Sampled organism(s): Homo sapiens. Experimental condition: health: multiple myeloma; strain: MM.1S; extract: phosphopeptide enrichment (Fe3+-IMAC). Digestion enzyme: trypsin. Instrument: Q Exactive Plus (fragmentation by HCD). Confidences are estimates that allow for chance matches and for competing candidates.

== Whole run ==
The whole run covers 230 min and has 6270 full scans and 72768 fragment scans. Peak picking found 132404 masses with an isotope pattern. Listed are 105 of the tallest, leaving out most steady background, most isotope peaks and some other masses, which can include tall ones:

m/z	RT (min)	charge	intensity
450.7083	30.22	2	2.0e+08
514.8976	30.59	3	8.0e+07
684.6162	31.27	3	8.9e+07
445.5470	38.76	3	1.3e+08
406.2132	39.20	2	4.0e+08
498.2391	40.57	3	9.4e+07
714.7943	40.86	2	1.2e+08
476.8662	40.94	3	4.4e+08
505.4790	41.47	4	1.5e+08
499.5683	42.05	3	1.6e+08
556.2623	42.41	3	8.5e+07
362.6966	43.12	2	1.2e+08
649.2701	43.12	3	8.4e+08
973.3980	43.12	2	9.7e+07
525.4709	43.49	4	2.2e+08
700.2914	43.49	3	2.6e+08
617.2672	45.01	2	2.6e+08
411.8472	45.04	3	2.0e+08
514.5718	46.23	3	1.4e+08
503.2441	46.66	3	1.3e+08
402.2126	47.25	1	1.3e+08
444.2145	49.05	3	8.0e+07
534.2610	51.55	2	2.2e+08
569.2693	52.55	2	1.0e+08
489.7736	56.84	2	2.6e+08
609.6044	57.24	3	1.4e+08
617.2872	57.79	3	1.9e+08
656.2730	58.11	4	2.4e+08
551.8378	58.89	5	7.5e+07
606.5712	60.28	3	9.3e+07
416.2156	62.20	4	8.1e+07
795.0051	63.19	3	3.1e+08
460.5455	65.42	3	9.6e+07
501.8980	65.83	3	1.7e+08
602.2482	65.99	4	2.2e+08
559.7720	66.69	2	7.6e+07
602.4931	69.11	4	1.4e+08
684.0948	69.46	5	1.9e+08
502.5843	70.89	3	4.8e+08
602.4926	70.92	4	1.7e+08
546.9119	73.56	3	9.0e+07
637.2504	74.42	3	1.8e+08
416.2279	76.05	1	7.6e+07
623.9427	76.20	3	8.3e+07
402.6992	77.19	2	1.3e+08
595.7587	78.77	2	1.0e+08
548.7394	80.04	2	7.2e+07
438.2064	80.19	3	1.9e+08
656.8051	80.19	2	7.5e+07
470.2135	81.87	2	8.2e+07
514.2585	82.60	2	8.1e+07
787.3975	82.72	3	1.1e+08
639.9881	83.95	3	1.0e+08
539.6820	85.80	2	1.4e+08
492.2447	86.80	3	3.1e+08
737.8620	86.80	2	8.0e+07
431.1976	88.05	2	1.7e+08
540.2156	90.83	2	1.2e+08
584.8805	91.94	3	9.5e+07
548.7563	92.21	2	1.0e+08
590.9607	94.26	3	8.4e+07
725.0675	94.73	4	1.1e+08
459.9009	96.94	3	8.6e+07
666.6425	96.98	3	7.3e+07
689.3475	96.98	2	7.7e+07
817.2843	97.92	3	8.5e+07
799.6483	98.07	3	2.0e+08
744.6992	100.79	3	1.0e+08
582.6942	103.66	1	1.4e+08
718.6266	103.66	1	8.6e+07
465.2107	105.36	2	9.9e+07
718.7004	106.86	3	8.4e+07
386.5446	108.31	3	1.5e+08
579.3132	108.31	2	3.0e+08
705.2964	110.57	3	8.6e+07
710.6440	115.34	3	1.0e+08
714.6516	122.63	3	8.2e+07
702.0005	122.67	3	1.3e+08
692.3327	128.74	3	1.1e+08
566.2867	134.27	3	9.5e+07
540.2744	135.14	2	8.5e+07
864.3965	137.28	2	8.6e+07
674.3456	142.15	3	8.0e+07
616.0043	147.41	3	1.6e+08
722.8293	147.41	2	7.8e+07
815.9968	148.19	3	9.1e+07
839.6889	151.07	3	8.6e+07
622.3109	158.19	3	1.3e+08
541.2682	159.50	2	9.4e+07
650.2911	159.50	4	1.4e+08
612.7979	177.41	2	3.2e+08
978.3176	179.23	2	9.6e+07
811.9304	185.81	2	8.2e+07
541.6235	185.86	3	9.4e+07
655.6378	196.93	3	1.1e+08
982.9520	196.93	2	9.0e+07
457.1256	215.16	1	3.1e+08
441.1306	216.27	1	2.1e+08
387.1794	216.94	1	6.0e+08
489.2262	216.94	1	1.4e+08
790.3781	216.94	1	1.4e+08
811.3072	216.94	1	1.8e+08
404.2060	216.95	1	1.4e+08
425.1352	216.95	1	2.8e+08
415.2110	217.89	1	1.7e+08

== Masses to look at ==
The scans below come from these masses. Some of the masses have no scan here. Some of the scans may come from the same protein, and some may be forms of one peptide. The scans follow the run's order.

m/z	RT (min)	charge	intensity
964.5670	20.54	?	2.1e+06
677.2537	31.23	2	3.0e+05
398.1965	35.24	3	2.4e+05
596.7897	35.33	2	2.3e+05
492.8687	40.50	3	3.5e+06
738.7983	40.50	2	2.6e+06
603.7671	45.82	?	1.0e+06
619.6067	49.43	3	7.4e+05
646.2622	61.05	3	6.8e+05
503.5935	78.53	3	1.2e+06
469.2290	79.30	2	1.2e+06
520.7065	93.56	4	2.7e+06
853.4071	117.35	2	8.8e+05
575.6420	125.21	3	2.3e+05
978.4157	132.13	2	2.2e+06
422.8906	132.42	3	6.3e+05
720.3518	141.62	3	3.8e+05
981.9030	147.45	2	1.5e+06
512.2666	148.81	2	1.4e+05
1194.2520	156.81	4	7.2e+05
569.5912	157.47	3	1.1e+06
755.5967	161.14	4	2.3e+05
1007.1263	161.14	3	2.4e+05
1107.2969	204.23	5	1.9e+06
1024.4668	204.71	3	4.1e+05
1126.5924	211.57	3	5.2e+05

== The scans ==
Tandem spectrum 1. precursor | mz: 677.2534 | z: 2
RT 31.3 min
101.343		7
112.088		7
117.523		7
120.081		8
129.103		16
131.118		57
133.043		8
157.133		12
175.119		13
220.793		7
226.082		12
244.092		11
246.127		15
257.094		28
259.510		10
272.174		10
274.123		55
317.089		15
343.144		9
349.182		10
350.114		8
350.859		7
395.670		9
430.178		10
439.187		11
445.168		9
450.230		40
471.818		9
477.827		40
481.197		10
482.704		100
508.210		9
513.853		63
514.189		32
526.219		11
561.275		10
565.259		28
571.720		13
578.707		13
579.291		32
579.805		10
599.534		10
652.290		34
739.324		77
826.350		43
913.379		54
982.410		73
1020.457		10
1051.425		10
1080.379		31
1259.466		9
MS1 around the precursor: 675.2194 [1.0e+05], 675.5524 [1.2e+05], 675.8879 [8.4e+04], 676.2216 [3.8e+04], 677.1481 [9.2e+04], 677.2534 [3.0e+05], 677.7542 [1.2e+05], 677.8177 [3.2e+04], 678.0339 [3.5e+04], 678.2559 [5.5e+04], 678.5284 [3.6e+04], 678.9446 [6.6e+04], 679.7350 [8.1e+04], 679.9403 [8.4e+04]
Putative peptide: LC[Carbamidomethyl]S[Phospho]SSSSDTSSR (high, 98%)
Fragment ions:
112.088,R-NH3 immonium
133.043,C(cam) immonium
175.119,y1
246.127,a2
274.123,b2
343.144,b3-H3PO4
349.182,y3
430.178,b4-H3PO4
450.230,y4
565.259,y5
571.720,y11-H3PO4^2
652.290,y6
739.324,y7
826.350,y8
913.379,y9
982.410,y10-H3PO4
1080.379,y10

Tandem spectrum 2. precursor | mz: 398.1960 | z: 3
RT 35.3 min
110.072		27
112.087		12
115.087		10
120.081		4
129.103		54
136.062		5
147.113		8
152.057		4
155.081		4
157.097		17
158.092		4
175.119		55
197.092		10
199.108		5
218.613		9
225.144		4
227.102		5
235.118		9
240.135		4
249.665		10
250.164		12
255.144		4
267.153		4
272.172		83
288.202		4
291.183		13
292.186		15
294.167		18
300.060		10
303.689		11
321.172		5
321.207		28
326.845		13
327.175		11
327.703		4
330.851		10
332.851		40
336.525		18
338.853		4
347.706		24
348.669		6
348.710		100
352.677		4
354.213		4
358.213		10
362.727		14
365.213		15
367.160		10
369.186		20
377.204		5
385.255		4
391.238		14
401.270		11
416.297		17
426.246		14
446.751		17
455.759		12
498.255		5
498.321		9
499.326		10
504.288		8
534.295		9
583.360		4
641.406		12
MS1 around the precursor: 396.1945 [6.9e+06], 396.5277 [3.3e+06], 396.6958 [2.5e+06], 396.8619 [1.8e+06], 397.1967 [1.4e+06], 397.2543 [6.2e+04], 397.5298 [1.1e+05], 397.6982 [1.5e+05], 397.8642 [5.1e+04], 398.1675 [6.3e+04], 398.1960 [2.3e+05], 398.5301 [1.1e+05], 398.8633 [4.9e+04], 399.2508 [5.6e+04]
Putative peptide: SPEGT[Phospho]PQKIR (high, 99%)
Fragment ions:
112.087,R-NH3 immonium
157.097,a2
158.092,y1-NH3
175.119,y1
288.202,y2
321.207,y5^2
362.727,y6-H3PO4^2
369.186,y9^3
391.238,y7-H3PO4^2
416.297,y3
455.759,y8-H3PO4^2
504.288,y9-H3PO4^2
641.406,y5

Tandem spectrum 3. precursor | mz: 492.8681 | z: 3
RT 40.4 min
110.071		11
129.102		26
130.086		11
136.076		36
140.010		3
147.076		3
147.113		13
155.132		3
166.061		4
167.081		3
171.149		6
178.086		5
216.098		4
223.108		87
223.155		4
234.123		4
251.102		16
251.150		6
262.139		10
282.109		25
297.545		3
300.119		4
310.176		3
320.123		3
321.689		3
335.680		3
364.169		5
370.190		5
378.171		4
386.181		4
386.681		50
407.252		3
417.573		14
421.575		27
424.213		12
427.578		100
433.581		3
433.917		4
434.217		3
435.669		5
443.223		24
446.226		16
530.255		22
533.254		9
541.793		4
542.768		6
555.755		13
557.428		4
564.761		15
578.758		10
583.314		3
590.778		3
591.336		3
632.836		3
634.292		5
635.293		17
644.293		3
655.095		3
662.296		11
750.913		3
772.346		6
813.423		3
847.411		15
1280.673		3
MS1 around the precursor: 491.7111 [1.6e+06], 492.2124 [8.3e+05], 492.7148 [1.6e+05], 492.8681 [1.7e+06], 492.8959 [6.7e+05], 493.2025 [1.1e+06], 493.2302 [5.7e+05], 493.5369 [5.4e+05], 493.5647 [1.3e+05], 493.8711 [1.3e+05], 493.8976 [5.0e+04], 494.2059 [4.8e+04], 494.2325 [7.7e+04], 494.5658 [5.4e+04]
Putative peptide: SYS[Phospho]PDGKESPSDK (high, 99%)
Fragment ions:
129.102,y1-H2O
130.086,y1-NH3
136.076,Y immonium
147.113,y1
223.108,a2
251.102,b2
262.139,y2
282.109,internal-PSD-H2O
300.119,internal-PSD
320.123,b3-H3PO4
424.213,y8^2
446.226,y4
530.255,y10^2
533.254,y5
564.761,y11-H3PO4^2
644.293,y6-H2O
662.296,y6
847.411,y8

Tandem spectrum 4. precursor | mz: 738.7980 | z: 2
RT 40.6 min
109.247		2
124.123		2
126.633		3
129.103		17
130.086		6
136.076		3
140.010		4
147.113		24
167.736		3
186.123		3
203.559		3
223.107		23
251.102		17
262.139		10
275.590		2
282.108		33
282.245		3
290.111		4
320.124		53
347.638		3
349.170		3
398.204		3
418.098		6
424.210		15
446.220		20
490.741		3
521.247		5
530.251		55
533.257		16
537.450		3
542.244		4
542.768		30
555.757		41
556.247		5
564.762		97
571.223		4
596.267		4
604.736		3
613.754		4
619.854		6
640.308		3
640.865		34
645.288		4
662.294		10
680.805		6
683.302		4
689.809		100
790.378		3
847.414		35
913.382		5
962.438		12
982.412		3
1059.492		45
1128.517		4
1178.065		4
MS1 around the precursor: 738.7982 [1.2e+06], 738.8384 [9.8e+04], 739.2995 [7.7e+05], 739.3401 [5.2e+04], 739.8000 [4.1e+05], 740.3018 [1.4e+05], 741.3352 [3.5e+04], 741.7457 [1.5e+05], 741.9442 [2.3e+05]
The same neutral mass as scan 3, in a different charge state and at about the same time. The peaks in common include scan 3's y1, y2, y4, y5, y6, y8, y8^2 and y10^2.
Putative peptide: SYS[Phospho]PDGKESPSDK (high, 99%)
Fragment ions:
129.103,y1-H2O
130.086,y1-NH3
136.076,Y immonium
147.113,y1
186.123,internal-GK
223.107,a2
251.102,b2
262.139,y2
320.124,b3-H3PO4
349.170,y3
398.204,internal-PDGK
418.098,b3
424.210,y8^2
446.220,y4
521.247,y10-H2O^2
530.251,y10^2
533.257,y5
564.762,y11-H3PO4^2
604.736,y11-H2O^2
613.754,y11^2
662.294,y6
689.809,p-H3PO4^2
847.414,y8
962.438,y9
1059.492,y10
1128.517,y11-H3PO4

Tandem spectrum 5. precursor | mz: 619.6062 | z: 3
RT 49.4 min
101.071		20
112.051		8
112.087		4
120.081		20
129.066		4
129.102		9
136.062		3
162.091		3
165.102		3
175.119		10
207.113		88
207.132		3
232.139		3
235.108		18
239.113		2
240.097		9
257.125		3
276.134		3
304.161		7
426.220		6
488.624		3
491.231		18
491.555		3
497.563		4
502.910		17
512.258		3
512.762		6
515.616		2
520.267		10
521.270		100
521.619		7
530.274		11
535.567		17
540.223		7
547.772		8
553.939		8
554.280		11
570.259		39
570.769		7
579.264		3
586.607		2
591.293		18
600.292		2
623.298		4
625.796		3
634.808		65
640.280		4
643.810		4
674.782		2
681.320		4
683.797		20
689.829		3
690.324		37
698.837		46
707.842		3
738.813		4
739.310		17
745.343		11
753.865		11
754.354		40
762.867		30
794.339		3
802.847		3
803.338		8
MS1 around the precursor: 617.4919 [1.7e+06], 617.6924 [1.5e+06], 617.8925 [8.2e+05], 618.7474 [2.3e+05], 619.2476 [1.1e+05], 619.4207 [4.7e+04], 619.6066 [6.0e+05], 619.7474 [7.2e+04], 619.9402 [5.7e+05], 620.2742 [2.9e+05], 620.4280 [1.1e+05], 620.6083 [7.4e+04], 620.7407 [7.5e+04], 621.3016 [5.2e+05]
Putative peptide: SFQQSSLSRDS[Phospho]QGHGR (fairly high, 90%); or SFQQSSLS[Phospho]RDSQGHGR (very low, 10%)
Fragment ions (top candidate):
101.071,Q immonium
112.087,R-NH3 immonium
120.081,F immonium
175.119,y1
207.113,a2
232.139,y2
235.108,b2
257.125,internal-QQ
276.134,internal-FQ
426.220,y4
540.223,y9^2
547.772,y10-H3PO4^2
554.280,y5
591.293,y11-H3PO4^2
623.298,y6-H3PO4
634.808,y12-H3PO4^2
640.280,y11^2
683.797,y12^2
698.837,y13-H3PO4^2
738.813,y13-H2O^2
739.310,y13-NH3^2
762.867,y14-H3PO4^2
802.847,y14-H2O^2
803.338,y14-NH3^2

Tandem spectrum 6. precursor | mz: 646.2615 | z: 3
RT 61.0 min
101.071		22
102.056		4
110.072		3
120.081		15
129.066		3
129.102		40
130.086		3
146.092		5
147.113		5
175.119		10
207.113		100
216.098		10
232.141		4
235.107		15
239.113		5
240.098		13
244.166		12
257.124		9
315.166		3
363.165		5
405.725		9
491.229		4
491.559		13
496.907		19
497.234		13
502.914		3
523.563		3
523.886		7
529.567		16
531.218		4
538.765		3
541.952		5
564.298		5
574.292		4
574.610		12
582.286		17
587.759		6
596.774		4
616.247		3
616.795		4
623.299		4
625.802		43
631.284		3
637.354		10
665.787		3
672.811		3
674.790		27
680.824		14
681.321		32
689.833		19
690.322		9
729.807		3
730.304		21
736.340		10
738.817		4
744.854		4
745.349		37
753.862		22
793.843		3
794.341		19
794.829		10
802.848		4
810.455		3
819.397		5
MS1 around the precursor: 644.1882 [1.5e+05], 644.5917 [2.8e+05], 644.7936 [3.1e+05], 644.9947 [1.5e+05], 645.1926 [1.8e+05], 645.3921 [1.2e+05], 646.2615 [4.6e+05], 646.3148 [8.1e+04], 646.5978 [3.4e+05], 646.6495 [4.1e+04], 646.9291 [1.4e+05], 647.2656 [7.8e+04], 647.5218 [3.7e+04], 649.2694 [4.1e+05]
Relative to scan 5, the neutral mass is about 79.97 Da heavier. Shared peaks include that scan's b2, y1 and y2.
Putative peptide: SFQQSSLS[Phospho]RDS[Phospho]QGHGR (fairly high, 95%)
Fragment ions:
101.071,Q immonium
110.072,H immonium
120.081,F immonium
175.119,y1
207.113,a2
232.141,y2
235.107,b2
363.165,b3
491.229,b4
531.218,y9-H3PO4^2
587.759,y10-H3PO4^2
623.299,y6-H3PO4
674.790,y12-H3PO4^2
738.817,y13-H3PO4^2
802.848,y14-H3PO4^2

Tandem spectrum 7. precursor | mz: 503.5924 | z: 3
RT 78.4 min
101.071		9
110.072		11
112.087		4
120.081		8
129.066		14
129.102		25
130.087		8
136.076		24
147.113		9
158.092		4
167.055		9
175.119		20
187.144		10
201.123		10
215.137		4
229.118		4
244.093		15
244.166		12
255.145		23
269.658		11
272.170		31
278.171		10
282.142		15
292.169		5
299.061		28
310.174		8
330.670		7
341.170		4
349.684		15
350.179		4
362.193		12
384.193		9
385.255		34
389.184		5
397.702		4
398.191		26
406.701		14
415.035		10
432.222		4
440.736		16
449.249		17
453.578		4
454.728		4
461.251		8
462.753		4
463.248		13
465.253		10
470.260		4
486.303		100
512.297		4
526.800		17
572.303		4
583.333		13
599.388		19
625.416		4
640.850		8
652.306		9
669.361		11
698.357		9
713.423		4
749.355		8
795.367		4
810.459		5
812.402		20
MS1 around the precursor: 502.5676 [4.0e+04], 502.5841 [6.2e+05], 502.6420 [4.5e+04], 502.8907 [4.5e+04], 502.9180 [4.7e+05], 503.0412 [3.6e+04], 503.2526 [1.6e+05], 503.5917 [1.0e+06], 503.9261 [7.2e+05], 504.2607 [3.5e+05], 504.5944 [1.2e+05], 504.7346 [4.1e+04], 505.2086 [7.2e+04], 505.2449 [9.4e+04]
Putative peptide: KRSAS[Phospho]ADNLTLPR (low, 60%); or KRS[Phospho]ASADNLTLPR (low, 40%)
Fragment ions (top candidate):
112.087,R-NH3 immonium
158.092,y1-NH3
175.119,y1
187.144,internal-LT-CO
215.137,internal-LT
255.145,y2-NH3
272.170,y2
292.169,b6-H3PO4^2
349.684,b7-H3PO4^2
385.255,y3
406.701,b8-H3PO4^2
463.248,b9-H3PO4^2
486.303,y4
512.297,b5-H3PO4
583.333,b6-H3PO4
599.388,y5
698.357,b7-H3PO4
713.423,y6
812.402,b8-H3PO4

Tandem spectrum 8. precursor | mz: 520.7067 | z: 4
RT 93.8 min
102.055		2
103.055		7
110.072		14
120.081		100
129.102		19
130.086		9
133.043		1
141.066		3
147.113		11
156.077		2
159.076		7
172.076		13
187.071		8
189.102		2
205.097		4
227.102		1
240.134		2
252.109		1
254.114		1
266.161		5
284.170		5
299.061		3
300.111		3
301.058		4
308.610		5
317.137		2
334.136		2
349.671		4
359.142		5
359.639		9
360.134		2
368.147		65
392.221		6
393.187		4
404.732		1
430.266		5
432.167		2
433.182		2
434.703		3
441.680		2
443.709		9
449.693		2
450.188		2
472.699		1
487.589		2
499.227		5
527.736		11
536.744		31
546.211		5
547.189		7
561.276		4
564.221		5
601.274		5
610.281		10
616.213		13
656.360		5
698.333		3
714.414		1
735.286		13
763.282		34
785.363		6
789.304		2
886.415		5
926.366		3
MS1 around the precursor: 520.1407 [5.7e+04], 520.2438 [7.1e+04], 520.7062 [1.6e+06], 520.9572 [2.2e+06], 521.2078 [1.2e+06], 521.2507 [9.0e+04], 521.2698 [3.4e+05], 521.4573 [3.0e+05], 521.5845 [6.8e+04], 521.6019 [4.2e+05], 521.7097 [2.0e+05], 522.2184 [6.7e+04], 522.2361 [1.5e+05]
Putative peptide: C[Carbamidomethyl]RDDS[Phospho]FFGETSHNYHK (high, 99%)
Fragment ions:
102.055,E immonium
110.072,H immonium
120.081,F immonium
129.102,y1-H2O
130.086,y1-NH3
133.043,a1
147.113,y1
159.076,b2^2
187.071,internal-GE
205.097,internal-FG
252.109,internal-HN
266.161,y2-H2O
284.170,y2
300.111,b2-NH3
308.610,b5-H3PO4^2
317.137,b2
334.136,internal-FGE
349.671,y5^2
393.187,y6^2
432.167,b3
434.703,y7-H2O^2
443.709,y7^2
499.227,y8-H2O^2
527.736,y9-H2O^2
536.744,y9^2
547.189,b4
561.276,y4
601.274,y10-H2O^2
610.281,y10^2
616.213,b5-H3PO4
698.333,y5
763.282,b6-H3PO4
785.363,y6
886.415,y7

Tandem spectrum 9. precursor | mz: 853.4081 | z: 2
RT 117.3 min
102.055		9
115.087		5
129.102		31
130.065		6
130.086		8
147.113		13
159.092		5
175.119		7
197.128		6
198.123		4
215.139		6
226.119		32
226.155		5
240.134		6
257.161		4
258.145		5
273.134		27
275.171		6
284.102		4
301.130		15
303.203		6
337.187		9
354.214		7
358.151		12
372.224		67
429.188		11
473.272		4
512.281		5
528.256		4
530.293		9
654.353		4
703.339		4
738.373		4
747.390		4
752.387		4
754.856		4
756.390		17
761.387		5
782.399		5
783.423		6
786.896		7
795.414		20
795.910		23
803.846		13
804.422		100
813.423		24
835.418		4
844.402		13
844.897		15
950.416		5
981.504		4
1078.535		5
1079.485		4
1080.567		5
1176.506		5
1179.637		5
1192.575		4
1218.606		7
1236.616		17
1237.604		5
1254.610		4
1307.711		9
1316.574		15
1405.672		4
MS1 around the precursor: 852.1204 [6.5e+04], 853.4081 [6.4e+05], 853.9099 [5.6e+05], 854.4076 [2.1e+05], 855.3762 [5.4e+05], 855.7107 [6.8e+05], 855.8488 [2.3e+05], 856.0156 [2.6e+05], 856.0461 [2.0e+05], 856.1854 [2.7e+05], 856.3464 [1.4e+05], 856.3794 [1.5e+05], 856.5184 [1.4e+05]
Putative peptide: NWGAVVRS[Phospho]PEGTPQK (high, 99%)
Fragment ions:
102.055,E immonium
129.102,y1-H2O
130.086,y1-NH3
147.113,y1
159.092,W immonium
198.123,internal-PQ-CO
226.119,internal-PQ
257.161,y2-H2O
258.145,y2-NH3
273.134,a2
275.171,y2
284.102,b2-NH3
301.130,b2
354.214,y3-H2O
358.151,b3
372.224,y3
429.188,b4
473.272,y4
512.281,y5-H2O
528.256,b5
530.293,y5
654.353,y13-H3PO4^2
703.339,y13^2
738.373,y7-H2O
747.390,y14-H3PO4^2
756.390,y7
783.423,b7
804.422,p-H3PO4^2
844.402,p-H2O^2
844.897,p-NH3^2
950.416,b8
981.504,y9-H3PO4
1078.535,b10-H3PO4
1079.485,y9
1080.567,y10-H3PO4
1176.506,b10
1179.637,y11-H3PO4
1236.616,b12-H3PO4
1307.711,y13-H3PO4
1316.574,b12-H2O
1405.672,y13

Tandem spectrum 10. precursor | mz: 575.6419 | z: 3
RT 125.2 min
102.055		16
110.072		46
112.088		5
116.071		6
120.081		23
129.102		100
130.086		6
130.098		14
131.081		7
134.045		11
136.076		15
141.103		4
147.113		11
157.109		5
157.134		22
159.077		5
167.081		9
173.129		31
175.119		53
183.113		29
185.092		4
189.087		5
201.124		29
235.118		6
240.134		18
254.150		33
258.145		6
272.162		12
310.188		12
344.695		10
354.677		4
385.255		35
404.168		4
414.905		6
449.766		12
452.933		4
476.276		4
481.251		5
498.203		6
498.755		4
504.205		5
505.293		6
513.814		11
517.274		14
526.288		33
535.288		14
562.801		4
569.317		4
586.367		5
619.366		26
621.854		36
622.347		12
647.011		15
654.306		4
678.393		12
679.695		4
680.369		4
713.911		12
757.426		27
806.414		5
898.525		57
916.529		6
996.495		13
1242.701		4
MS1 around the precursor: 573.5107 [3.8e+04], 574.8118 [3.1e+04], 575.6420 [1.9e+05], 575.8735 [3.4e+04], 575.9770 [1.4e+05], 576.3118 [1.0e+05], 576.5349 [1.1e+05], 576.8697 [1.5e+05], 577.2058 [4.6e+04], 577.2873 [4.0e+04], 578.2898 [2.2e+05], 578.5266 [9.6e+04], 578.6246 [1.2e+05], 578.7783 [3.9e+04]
Putative peptide: ISAISEKPLS[Phospho]PHPIR (high, 99%)
Fragment ions:
102.055,E immonium
110.072,H immonium
112.088,R-NH3 immonium
131.081,internal-SA-CO
157.109,y1-H2O
159.077,internal-SA
173.129,a2
175.119,y1
183.113,b2-H2O
201.124,b2
235.118,internal-PH
240.134,internal-EK-H2O
254.150,b3-H2O
258.145,internal-EK
272.162,b3
310.188,y5^2
344.695,y6-H3PO4^2
385.255,y3
449.766,y8-H3PO4^2
498.755,y8^2
505.293,y4-NH3
513.814,y9-H3PO4^2
562.801,y9^2
619.366,y5
678.393,y12-H3PO4^2
713.911,y13-H3PO4^2
757.426,y14-H3PO4^2
806.414,y14^2
898.525,y8-H3PO4
996.495,y8

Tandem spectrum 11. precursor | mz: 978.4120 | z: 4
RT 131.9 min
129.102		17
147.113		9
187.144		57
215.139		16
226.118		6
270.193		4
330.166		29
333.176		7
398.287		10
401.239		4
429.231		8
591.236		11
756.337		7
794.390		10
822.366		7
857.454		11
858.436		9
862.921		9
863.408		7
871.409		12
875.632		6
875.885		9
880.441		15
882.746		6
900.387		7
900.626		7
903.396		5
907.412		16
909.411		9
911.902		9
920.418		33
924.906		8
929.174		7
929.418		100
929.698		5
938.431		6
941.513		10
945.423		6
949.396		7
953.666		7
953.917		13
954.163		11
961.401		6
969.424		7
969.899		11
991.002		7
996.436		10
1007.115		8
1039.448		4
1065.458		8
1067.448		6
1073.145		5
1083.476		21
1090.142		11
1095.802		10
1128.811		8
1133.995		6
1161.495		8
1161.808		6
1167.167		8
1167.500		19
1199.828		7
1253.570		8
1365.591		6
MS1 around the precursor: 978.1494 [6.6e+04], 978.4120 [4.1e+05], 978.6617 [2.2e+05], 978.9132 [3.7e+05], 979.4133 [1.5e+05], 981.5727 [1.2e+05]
Putative peptide: TLDVSTDEEDKIHHSS[Phospho]ES[Phospho]KDDQGLSSDSSSSLGEK as its M+1 isotope (very low, 20%); or TLDVSTDEEDKIHHS[Phospho]SES[Phospho]KDDQGLSSDSSSSLGEK as its M+1 isotope (very low, 15%); or TLDVS[Phospho]TDEEDKIHHSSES[Phospho]KDDQGLSSDSSSSLGEK as its M+1 isotope (very low, 15%); or TLDVST[Phospho]DEEDKIHHSSES[Phospho]KDDQGLSSDSSSSLGEK as its M+1 isotope (very low, 10%); or another sequence or form (low, 40%)
Fragment ions (top candidate):
129.102,y1-H2O
147.113,y1
187.144,a2
215.139,b2
330.166,b3
333.176,y3
401.239,a4
429.231,b4
794.390,y8
909.411,y9
953.666,p-H3PO4^4
953.917,p-H3PO4^4 isotope
954.163,p-H3PO4^4 2nd isotope
969.424,y19-H3PO4^2
996.436,y10
1065.458,y11-H2O
1083.476,y11
1253.570,y13

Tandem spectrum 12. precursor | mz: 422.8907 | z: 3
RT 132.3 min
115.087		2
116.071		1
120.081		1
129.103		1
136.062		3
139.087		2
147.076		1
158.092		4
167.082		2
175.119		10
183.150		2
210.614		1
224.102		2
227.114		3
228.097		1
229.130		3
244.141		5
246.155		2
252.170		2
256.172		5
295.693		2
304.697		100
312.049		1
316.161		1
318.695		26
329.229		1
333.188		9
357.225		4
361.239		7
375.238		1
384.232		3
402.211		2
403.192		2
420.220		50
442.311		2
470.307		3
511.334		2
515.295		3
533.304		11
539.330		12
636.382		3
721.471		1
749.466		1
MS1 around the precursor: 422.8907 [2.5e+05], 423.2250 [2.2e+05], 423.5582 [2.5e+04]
Putative peptide: SRLLS[Phospho]PLSSAR (high, 99%)
Fragment ions:
158.092,y1-NH3
175.119,y1
210.614,y4^2
227.114,b2-NH3
229.130,y2-NH3
244.141,b2
246.155,y2
316.161,y3-NH3
318.695,b6-H3PO4^2
329.229,a3
333.188,y3
357.225,b3
375.238,b7-H3PO4^2
402.211,y4-H2O
403.192,y4-NH3
420.220,y4
442.311,a4
470.307,b4
515.295,y5-H2O
533.304,y5
539.330,b5-H3PO4
636.382,b6-H3PO4
749.466,b7-H3PO4

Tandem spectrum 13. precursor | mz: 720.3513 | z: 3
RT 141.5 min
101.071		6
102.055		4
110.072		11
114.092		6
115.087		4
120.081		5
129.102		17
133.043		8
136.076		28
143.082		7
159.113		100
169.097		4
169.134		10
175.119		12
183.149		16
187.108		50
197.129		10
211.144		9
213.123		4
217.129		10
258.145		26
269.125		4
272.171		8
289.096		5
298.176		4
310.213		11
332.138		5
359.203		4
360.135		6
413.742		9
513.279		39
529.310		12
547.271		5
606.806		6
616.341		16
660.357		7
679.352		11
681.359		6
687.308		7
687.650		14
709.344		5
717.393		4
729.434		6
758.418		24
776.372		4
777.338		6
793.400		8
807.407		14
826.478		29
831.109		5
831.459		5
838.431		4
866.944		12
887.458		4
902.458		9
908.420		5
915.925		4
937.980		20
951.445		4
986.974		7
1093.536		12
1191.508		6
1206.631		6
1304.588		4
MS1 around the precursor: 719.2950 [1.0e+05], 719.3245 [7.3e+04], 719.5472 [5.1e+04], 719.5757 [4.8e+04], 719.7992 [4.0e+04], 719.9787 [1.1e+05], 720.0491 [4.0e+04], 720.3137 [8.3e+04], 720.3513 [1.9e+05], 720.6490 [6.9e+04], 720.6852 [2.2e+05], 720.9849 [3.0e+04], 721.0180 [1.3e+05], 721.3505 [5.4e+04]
Putative peptide: SVAAGC[Carbamidomethyl]PVLLGKDNPS[Phospho]PGPSR (high, 99%)
Fragment ions:
115.087,internal-AA-CO
133.043,C(cam) immonium
143.082,internal-AA
159.113,a2
169.097,b2-H2O
169.134,internal-PV-CO
175.119,y1
187.108,b2
197.129,internal-PV
258.145,b3
289.096,internal-AGC[Carbamidomethyl]
310.213,internal-PVL
359.203,y3
360.135,internal-AAGC[Carbamidomethyl]
513.279,y5
547.271,y11-H3PO4^2
660.357,y13-H3PO4^2
679.352,y7-H3PO4
709.344,y13^2
758.418,y15-H3PO4^2
777.338,y7
793.400,y8-H3PO4
807.407,y15^2
838.431,y16-H3PO4^2
866.944,y17-H3PO4^2
902.458,y18-H3PO4^2
908.420,y9-H3PO4
915.925,y17^2
937.980,y19-H3PO4^2
951.445,y18^2
986.974,y19^2
1093.536,y11-H3PO4
1191.508,y11
1206.631,y12-H3PO4
1304.588,y12

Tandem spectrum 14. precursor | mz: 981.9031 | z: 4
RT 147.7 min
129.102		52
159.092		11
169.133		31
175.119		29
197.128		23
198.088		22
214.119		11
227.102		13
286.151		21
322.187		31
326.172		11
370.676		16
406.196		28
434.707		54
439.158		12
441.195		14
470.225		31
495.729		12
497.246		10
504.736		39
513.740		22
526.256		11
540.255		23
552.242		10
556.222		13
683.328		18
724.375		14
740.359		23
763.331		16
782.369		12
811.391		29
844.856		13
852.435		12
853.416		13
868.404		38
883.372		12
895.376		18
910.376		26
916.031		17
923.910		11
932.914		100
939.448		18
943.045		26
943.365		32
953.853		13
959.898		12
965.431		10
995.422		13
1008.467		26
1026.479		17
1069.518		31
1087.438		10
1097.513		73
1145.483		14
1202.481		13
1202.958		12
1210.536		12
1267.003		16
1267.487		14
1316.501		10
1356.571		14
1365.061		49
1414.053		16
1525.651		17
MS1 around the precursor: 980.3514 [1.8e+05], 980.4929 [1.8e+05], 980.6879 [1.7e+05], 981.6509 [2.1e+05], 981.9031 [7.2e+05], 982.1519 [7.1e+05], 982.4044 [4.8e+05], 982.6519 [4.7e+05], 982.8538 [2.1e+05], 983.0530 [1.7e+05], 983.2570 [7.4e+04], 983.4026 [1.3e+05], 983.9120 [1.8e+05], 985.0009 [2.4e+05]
Putative peptide: REPGGWGAGASAPVEDDS[Phospho]DAETYGEENDEQGNYSKR as its M+1 isotope (high, 98%)
Fragment ions:
159.092,W immonium
169.133,internal-PV-CO
175.119,y1
197.128,internal-PV
227.102,internal-EP
286.151,b2
326.172,internal-PVE
370.676,b7^2
406.196,b8^2
434.707,b9^2
441.195,internal-PVED
470.225,b10^2
497.246,b5
504.736,b11-H2O^2
513.740,b11^2
540.255,b12-H2O^2
556.222,internal-PVEDD
683.328,b6
724.375,y6
740.359,b7
763.331,y13^2
811.391,b8
844.856,y14^2
852.435,y7
868.404,b9
895.376,y15^2
910.376,b18^2
939.448,b10
943.045,y24^3
959.898,y16^2
995.422,y17^2
1008.467,b11-H2O
1026.479,b11
1069.518,a12
1087.438,y19-H3PO4^2
1097.513,b12
1202.481,y21-H3PO4^2
1210.536,y10
1267.003,y22-H3PO4^2
1365.061,y24-H3PO4^2
1414.053,y24^2
1525.651,y13

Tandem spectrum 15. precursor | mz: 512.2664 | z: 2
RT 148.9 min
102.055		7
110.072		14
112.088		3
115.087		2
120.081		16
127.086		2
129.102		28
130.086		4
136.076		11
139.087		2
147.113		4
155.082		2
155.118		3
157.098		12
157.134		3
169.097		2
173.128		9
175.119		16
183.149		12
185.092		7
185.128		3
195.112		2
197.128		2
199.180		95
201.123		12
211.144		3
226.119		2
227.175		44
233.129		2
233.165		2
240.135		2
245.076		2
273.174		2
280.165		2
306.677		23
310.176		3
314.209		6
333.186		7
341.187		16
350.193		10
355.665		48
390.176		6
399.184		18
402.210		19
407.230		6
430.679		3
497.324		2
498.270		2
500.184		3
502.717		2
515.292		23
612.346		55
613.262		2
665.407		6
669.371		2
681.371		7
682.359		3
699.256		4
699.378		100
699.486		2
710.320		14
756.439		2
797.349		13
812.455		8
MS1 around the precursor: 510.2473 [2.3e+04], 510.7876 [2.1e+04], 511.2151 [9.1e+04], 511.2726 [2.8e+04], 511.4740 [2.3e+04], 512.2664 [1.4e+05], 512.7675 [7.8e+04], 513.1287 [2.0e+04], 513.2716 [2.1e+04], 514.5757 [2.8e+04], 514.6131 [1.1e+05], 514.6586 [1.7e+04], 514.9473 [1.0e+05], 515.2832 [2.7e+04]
Compared with scan 12, this peptide measures about 243.13 Da lighter. The peaks in common include that scan's y1 and y3. Shifted by that mass: that scan's b4 to 227.175 (b2 here).
Putative peptide: LLSPLS[Phospho]SAR (fairly high, 95%)
Fragment ions:
112.088,R-NH3 immonium
157.098,internal-SP-CO
173.128,internal-LS-CO
175.119,y1
183.149,internal-PL-CO
185.092,internal-SP
199.180,a2
201.123,internal-LS
211.144,internal-PL
227.175,b2
306.677,y6-H3PO4^2
314.209,b3
333.186,y3
350.193,y7-H3PO4^2
355.665,y6^2
390.176,y7-H2O^2
399.184,y7^2
402.210,y4-H3PO4
500.184,y4
515.292,y5-H3PO4
612.346,y6-H3PO4
613.262,y5
699.378,y7-H3PO4
710.320,y6
797.349,y7
812.455,y8-H3PO4

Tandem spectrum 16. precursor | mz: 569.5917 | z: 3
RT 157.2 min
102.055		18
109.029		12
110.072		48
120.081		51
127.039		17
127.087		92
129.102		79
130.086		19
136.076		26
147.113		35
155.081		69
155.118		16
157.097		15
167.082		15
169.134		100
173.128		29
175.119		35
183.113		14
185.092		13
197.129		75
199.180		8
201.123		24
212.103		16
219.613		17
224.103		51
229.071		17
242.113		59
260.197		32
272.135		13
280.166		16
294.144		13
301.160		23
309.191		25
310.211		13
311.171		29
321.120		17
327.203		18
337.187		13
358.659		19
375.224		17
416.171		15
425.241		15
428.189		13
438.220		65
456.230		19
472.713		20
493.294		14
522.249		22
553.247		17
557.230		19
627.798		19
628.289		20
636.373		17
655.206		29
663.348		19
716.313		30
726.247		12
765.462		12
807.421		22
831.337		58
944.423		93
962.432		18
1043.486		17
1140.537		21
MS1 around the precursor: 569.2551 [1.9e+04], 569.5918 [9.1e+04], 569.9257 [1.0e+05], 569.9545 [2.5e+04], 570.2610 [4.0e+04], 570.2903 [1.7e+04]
Putative peptide: GPSLNPVLDYDHGS[Phospho]R (high, 98%)
Fragment ions:
110.072,H immonium
127.087,a2
136.076,Y immonium
155.081,b2
157.097,internal-PS-CO
167.082,internal-PS-H2O
169.134,internal-PV-CO
173.128,internal-SL-CO
175.119,y1
183.113,internal-SL-H2O
185.092,internal-PS
197.129,internal-PV
201.123,internal-SL
212.103,internal-NP
219.613,y4-H3PO4^2
224.103,b3-H2O
242.113,b3
301.160,y3-H3PO4
310.211,internal-PVL
311.171,internal-NPV
337.187,b4-H2O
358.659,y6-H3PO4^2
416.171,y7-H3PO4^2
425.241,internal-PVLD
438.220,y4-H3PO4
472.713,y8-H3PO4^2
522.249,y9-H3PO4^2
553.247,y5-H3PO4
627.798,y11-H3PO4^2
716.313,y6-H3PO4
831.337,y7-H3PO4
944.423,y8-H3PO4
1043.486,y9-H3PO4
1140.537,y10-H3PO4

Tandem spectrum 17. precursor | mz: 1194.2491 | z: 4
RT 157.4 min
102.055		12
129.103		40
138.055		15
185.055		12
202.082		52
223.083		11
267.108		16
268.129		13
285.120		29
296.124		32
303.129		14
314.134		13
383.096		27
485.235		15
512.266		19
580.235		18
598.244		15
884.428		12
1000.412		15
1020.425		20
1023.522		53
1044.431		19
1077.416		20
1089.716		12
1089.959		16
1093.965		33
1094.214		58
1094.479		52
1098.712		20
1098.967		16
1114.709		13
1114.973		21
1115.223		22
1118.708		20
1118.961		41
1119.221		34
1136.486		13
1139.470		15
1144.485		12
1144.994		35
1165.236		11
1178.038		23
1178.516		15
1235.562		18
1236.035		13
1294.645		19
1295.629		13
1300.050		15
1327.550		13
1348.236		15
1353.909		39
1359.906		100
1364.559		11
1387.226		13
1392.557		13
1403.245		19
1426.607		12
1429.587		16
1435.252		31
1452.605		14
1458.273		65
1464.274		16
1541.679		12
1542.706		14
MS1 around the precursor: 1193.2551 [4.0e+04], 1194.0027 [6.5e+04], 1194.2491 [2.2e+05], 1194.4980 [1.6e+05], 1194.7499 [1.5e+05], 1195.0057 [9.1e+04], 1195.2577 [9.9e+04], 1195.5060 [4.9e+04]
Putative peptide: no confident match

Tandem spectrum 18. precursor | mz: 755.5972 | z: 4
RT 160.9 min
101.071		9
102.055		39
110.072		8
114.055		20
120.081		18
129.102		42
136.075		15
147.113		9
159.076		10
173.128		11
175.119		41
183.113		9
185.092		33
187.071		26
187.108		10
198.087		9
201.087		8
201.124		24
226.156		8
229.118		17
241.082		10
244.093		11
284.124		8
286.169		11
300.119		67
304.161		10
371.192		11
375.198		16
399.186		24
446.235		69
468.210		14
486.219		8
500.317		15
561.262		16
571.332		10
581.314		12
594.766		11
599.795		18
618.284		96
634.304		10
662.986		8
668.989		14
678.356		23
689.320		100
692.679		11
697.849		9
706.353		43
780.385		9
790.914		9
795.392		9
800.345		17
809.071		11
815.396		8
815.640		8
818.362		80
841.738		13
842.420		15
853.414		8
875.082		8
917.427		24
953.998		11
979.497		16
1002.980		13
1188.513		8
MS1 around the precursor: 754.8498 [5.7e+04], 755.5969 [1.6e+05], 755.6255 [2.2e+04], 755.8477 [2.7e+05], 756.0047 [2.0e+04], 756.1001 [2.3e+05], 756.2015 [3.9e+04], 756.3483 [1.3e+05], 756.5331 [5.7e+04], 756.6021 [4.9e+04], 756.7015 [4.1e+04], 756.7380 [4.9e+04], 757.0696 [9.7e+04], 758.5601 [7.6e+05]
Putative peptide: [Acetyl]-AADVSVTHRPPLS[Phospho]PKS[Phospho]GAEVEAGDAAER (high, 98%)
Fragment ions:
102.055,E immonium
110.072,H immonium
114.055,b1
159.076,internal-AD-CO
173.128,internal-VT-CO
175.119,y1
183.113,internal-VT-H2O
185.092,b2
187.071,internal-AD
187.108,internal-VS
201.087,internal-AE
201.124,internal-VT
226.156,internal-PK
229.118,internal-EV
244.093,internal-AGD
300.119,b3
304.161,y2
371.192,a4
375.198,y3
399.186,b4
446.235,y4
468.210,b5-H2O
486.219,b5
561.262,y5
618.284,y6
678.356,b13-H3PO4^2
689.320,y7
800.345,y8-H2O
818.362,y8
917.427,y9
979.497,b9
1002.980,b19-H3PO4^2

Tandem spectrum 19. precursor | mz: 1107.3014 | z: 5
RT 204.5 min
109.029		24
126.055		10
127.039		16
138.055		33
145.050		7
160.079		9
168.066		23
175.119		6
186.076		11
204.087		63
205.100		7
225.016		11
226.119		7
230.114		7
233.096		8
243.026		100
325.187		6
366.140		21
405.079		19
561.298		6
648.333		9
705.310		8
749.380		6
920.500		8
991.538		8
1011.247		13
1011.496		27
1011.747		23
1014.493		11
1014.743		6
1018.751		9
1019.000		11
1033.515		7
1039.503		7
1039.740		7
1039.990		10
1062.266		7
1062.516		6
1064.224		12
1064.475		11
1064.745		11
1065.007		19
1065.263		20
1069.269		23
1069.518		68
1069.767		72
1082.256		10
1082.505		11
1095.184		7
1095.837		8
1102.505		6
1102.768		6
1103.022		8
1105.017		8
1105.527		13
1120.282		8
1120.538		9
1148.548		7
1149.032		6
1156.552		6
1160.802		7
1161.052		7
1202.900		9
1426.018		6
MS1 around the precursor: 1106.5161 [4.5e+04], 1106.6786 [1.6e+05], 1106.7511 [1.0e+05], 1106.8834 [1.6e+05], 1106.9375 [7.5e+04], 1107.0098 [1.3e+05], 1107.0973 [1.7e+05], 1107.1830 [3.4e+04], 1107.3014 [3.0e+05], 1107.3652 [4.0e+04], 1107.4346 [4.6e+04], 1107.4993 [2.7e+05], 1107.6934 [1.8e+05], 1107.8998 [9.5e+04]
Putative peptide: no confident match

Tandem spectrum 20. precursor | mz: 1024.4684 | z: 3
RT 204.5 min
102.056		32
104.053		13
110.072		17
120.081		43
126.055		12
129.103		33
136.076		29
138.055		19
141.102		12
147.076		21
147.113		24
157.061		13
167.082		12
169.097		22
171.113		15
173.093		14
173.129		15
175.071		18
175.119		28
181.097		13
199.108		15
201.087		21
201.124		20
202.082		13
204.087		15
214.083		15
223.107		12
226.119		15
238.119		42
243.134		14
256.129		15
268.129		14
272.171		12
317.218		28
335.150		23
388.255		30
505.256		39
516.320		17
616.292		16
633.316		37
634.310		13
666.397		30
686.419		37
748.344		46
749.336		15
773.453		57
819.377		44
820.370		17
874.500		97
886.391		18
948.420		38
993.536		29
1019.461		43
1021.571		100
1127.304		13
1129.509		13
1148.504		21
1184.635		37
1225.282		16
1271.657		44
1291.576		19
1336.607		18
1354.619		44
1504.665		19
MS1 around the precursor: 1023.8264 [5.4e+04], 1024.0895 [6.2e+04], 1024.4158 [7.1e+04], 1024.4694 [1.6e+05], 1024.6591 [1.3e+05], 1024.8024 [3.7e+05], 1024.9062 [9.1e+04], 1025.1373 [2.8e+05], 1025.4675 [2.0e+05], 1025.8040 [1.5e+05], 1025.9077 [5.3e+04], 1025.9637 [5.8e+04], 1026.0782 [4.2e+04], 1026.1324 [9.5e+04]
Putative peptide: SSGGSGGGPLSHFYSGS[Phospho]PTSYFTSGLQAGLK (medium, 65%); or SSGGSGGGPLSHFYS[Phospho]GSPTSYFTSGLQAGLK (very low, 15%); or SSGGSGGGPLS[Phospho]HFYSGSPTSYFTSGLQAGLK (very low, 5%); or another sequence or form (very low, 15%)
Fragment ions (top candidate):
110.072,H immonium
120.081,F immonium
129.103,y1-H2O
136.076,Y immonium
147.076,a2
147.113,y1
157.061,b2-H2O
171.113,internal-GL
173.129,internal-LS-CO
175.071,b2
181.097,internal-PT-H2O
199.108,internal-PT
201.124,internal-LS
202.082,internal-SGG
214.083,b3-H2O
317.218,y3
388.255,y4
516.320,y5
686.419,y7
773.453,y8
874.500,y9
1021.571,y10
1184.635,y11
1271.657,y12
1291.576,b14

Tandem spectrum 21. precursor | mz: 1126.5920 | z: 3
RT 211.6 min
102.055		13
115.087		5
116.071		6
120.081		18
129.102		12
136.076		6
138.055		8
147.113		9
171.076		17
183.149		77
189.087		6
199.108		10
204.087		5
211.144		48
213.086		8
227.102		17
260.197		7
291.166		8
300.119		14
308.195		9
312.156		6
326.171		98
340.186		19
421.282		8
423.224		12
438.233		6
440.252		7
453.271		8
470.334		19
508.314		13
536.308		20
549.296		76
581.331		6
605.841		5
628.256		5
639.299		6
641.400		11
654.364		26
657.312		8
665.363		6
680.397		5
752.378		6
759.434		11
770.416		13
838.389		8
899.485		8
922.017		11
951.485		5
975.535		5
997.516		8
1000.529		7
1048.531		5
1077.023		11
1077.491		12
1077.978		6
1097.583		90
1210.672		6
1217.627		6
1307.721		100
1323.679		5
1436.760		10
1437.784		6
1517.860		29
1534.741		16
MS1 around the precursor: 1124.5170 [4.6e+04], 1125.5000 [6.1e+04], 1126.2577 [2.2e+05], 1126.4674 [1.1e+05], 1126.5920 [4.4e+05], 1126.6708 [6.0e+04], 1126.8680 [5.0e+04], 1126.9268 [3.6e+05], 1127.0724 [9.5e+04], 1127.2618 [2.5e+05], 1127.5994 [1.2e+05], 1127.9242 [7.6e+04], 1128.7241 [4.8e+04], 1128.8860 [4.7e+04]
Putative peptide: no confident match

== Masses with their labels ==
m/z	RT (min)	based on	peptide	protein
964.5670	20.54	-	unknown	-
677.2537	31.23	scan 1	LC[Carbamidomethyl]S[Phospho]SSSSDTSSR	ZC3HC1
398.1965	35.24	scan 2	SPEGT[Phospho]PQKIR	ZC3HC1
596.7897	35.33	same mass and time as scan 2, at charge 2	SPEGT[Phospho]PQKIR	ZC3HC1
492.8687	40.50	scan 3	SYS[Phospho]PDGKESPSDK	MATR3
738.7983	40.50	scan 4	SYS[Phospho]PDGKESPSDK	MATR3
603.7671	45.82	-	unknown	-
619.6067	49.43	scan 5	SFQQSSLSRDS[Phospho]QGHGR (site uncertain)	MATR3
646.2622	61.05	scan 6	SFQQSSLS[Phospho]RDS[Phospho]QGHGR	MATR3
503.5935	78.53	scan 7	KRSAS[Phospho]ADNLTLPR (site uncertain)	CCNY
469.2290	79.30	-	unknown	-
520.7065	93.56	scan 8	C[Carbamidomethyl]RDDS[Phospho]FFGETSHNYHK	MATR3
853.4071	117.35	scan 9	NWGAVVRS[Phospho]PEGTPQK	ZC3HC1
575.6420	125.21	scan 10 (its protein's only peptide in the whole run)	ISAISEKPLS[Phospho]PHPIR	KIAA0753 (rests on one peptide)
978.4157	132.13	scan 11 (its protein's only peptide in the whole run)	TLDVSTDEEDKIHHSS[Phospho]ES[Phospho]KDDQGLSSDSSSSLGEK as its M+1 isotope (only a guess)	GCFC2, if the peptide is right (rests on one peptide)
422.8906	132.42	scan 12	SRLLS[Phospho]PLSSAR	RAVER1
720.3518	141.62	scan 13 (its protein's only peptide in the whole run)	SVAAGC[Carbamidomethyl]PVLLGKDNPS[Phospho]PGPSR	AVEN (rests on one peptide)
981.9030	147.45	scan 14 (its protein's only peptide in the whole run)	REPGGWGAGASAPVEDDS[Phospho]DAETYGEENDEQGNYSKR as its M+1 isotope	AVEN (rests on one peptide)
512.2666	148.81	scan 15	LLSPLS[Phospho]SAR	RAVER1
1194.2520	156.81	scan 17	unknown	-
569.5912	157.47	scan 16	GPSLNPVLDYDHGS[Phospho]R	MATR3
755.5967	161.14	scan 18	[Acetyl]-AADVSVTHRPPLS[Phospho]PKS[Phospho]GAEVEAGDAAER	RAVER1 (or a close relative)
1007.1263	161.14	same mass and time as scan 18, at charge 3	[Acetyl]-AADVSVTHRPPLS[Phospho]PKS[Phospho]GAEVEAGDAAER	RAVER1 (or a close relative)
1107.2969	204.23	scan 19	unknown	-
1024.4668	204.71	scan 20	SSGGSGGGPLSHFYSGS[Phospho]PTSYFTSGLQAGLK (site uncertain)	RAVER1
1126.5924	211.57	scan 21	unknown	-

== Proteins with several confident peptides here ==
- Scans 1, 2 and 9: 3 peptides of Zinc finger C3HC-type protein 1 (ZC3HC1, Q86WB0). These scans cover residues 17-33 and 405-416 of its 502 residues.
- Scans 3, 4, 5, 6, 8 and 16: 4 peptides of Matrin-3 (MATR3, P43243). These scans cover residues 4-19, 193-207, 230-245 and 596-608 of its 847 residues.
- Scans 12, 15, 18 and 20: 4 peptides of Isoform 2 of Ribonucleoprotein PTB-binding 1 (RAVER1, Q8IY67-2). These scans cover residues 2-29, 563-573 and 627-657 of its 739 residues. 1 of the peptides could also come from a close relative.
- Scans 13 and 14: 2 peptides of Cell death regulator Aven (AVEN, Q9NQS1). These scans cover residues 77-112 and 246-266 of its 362 residues.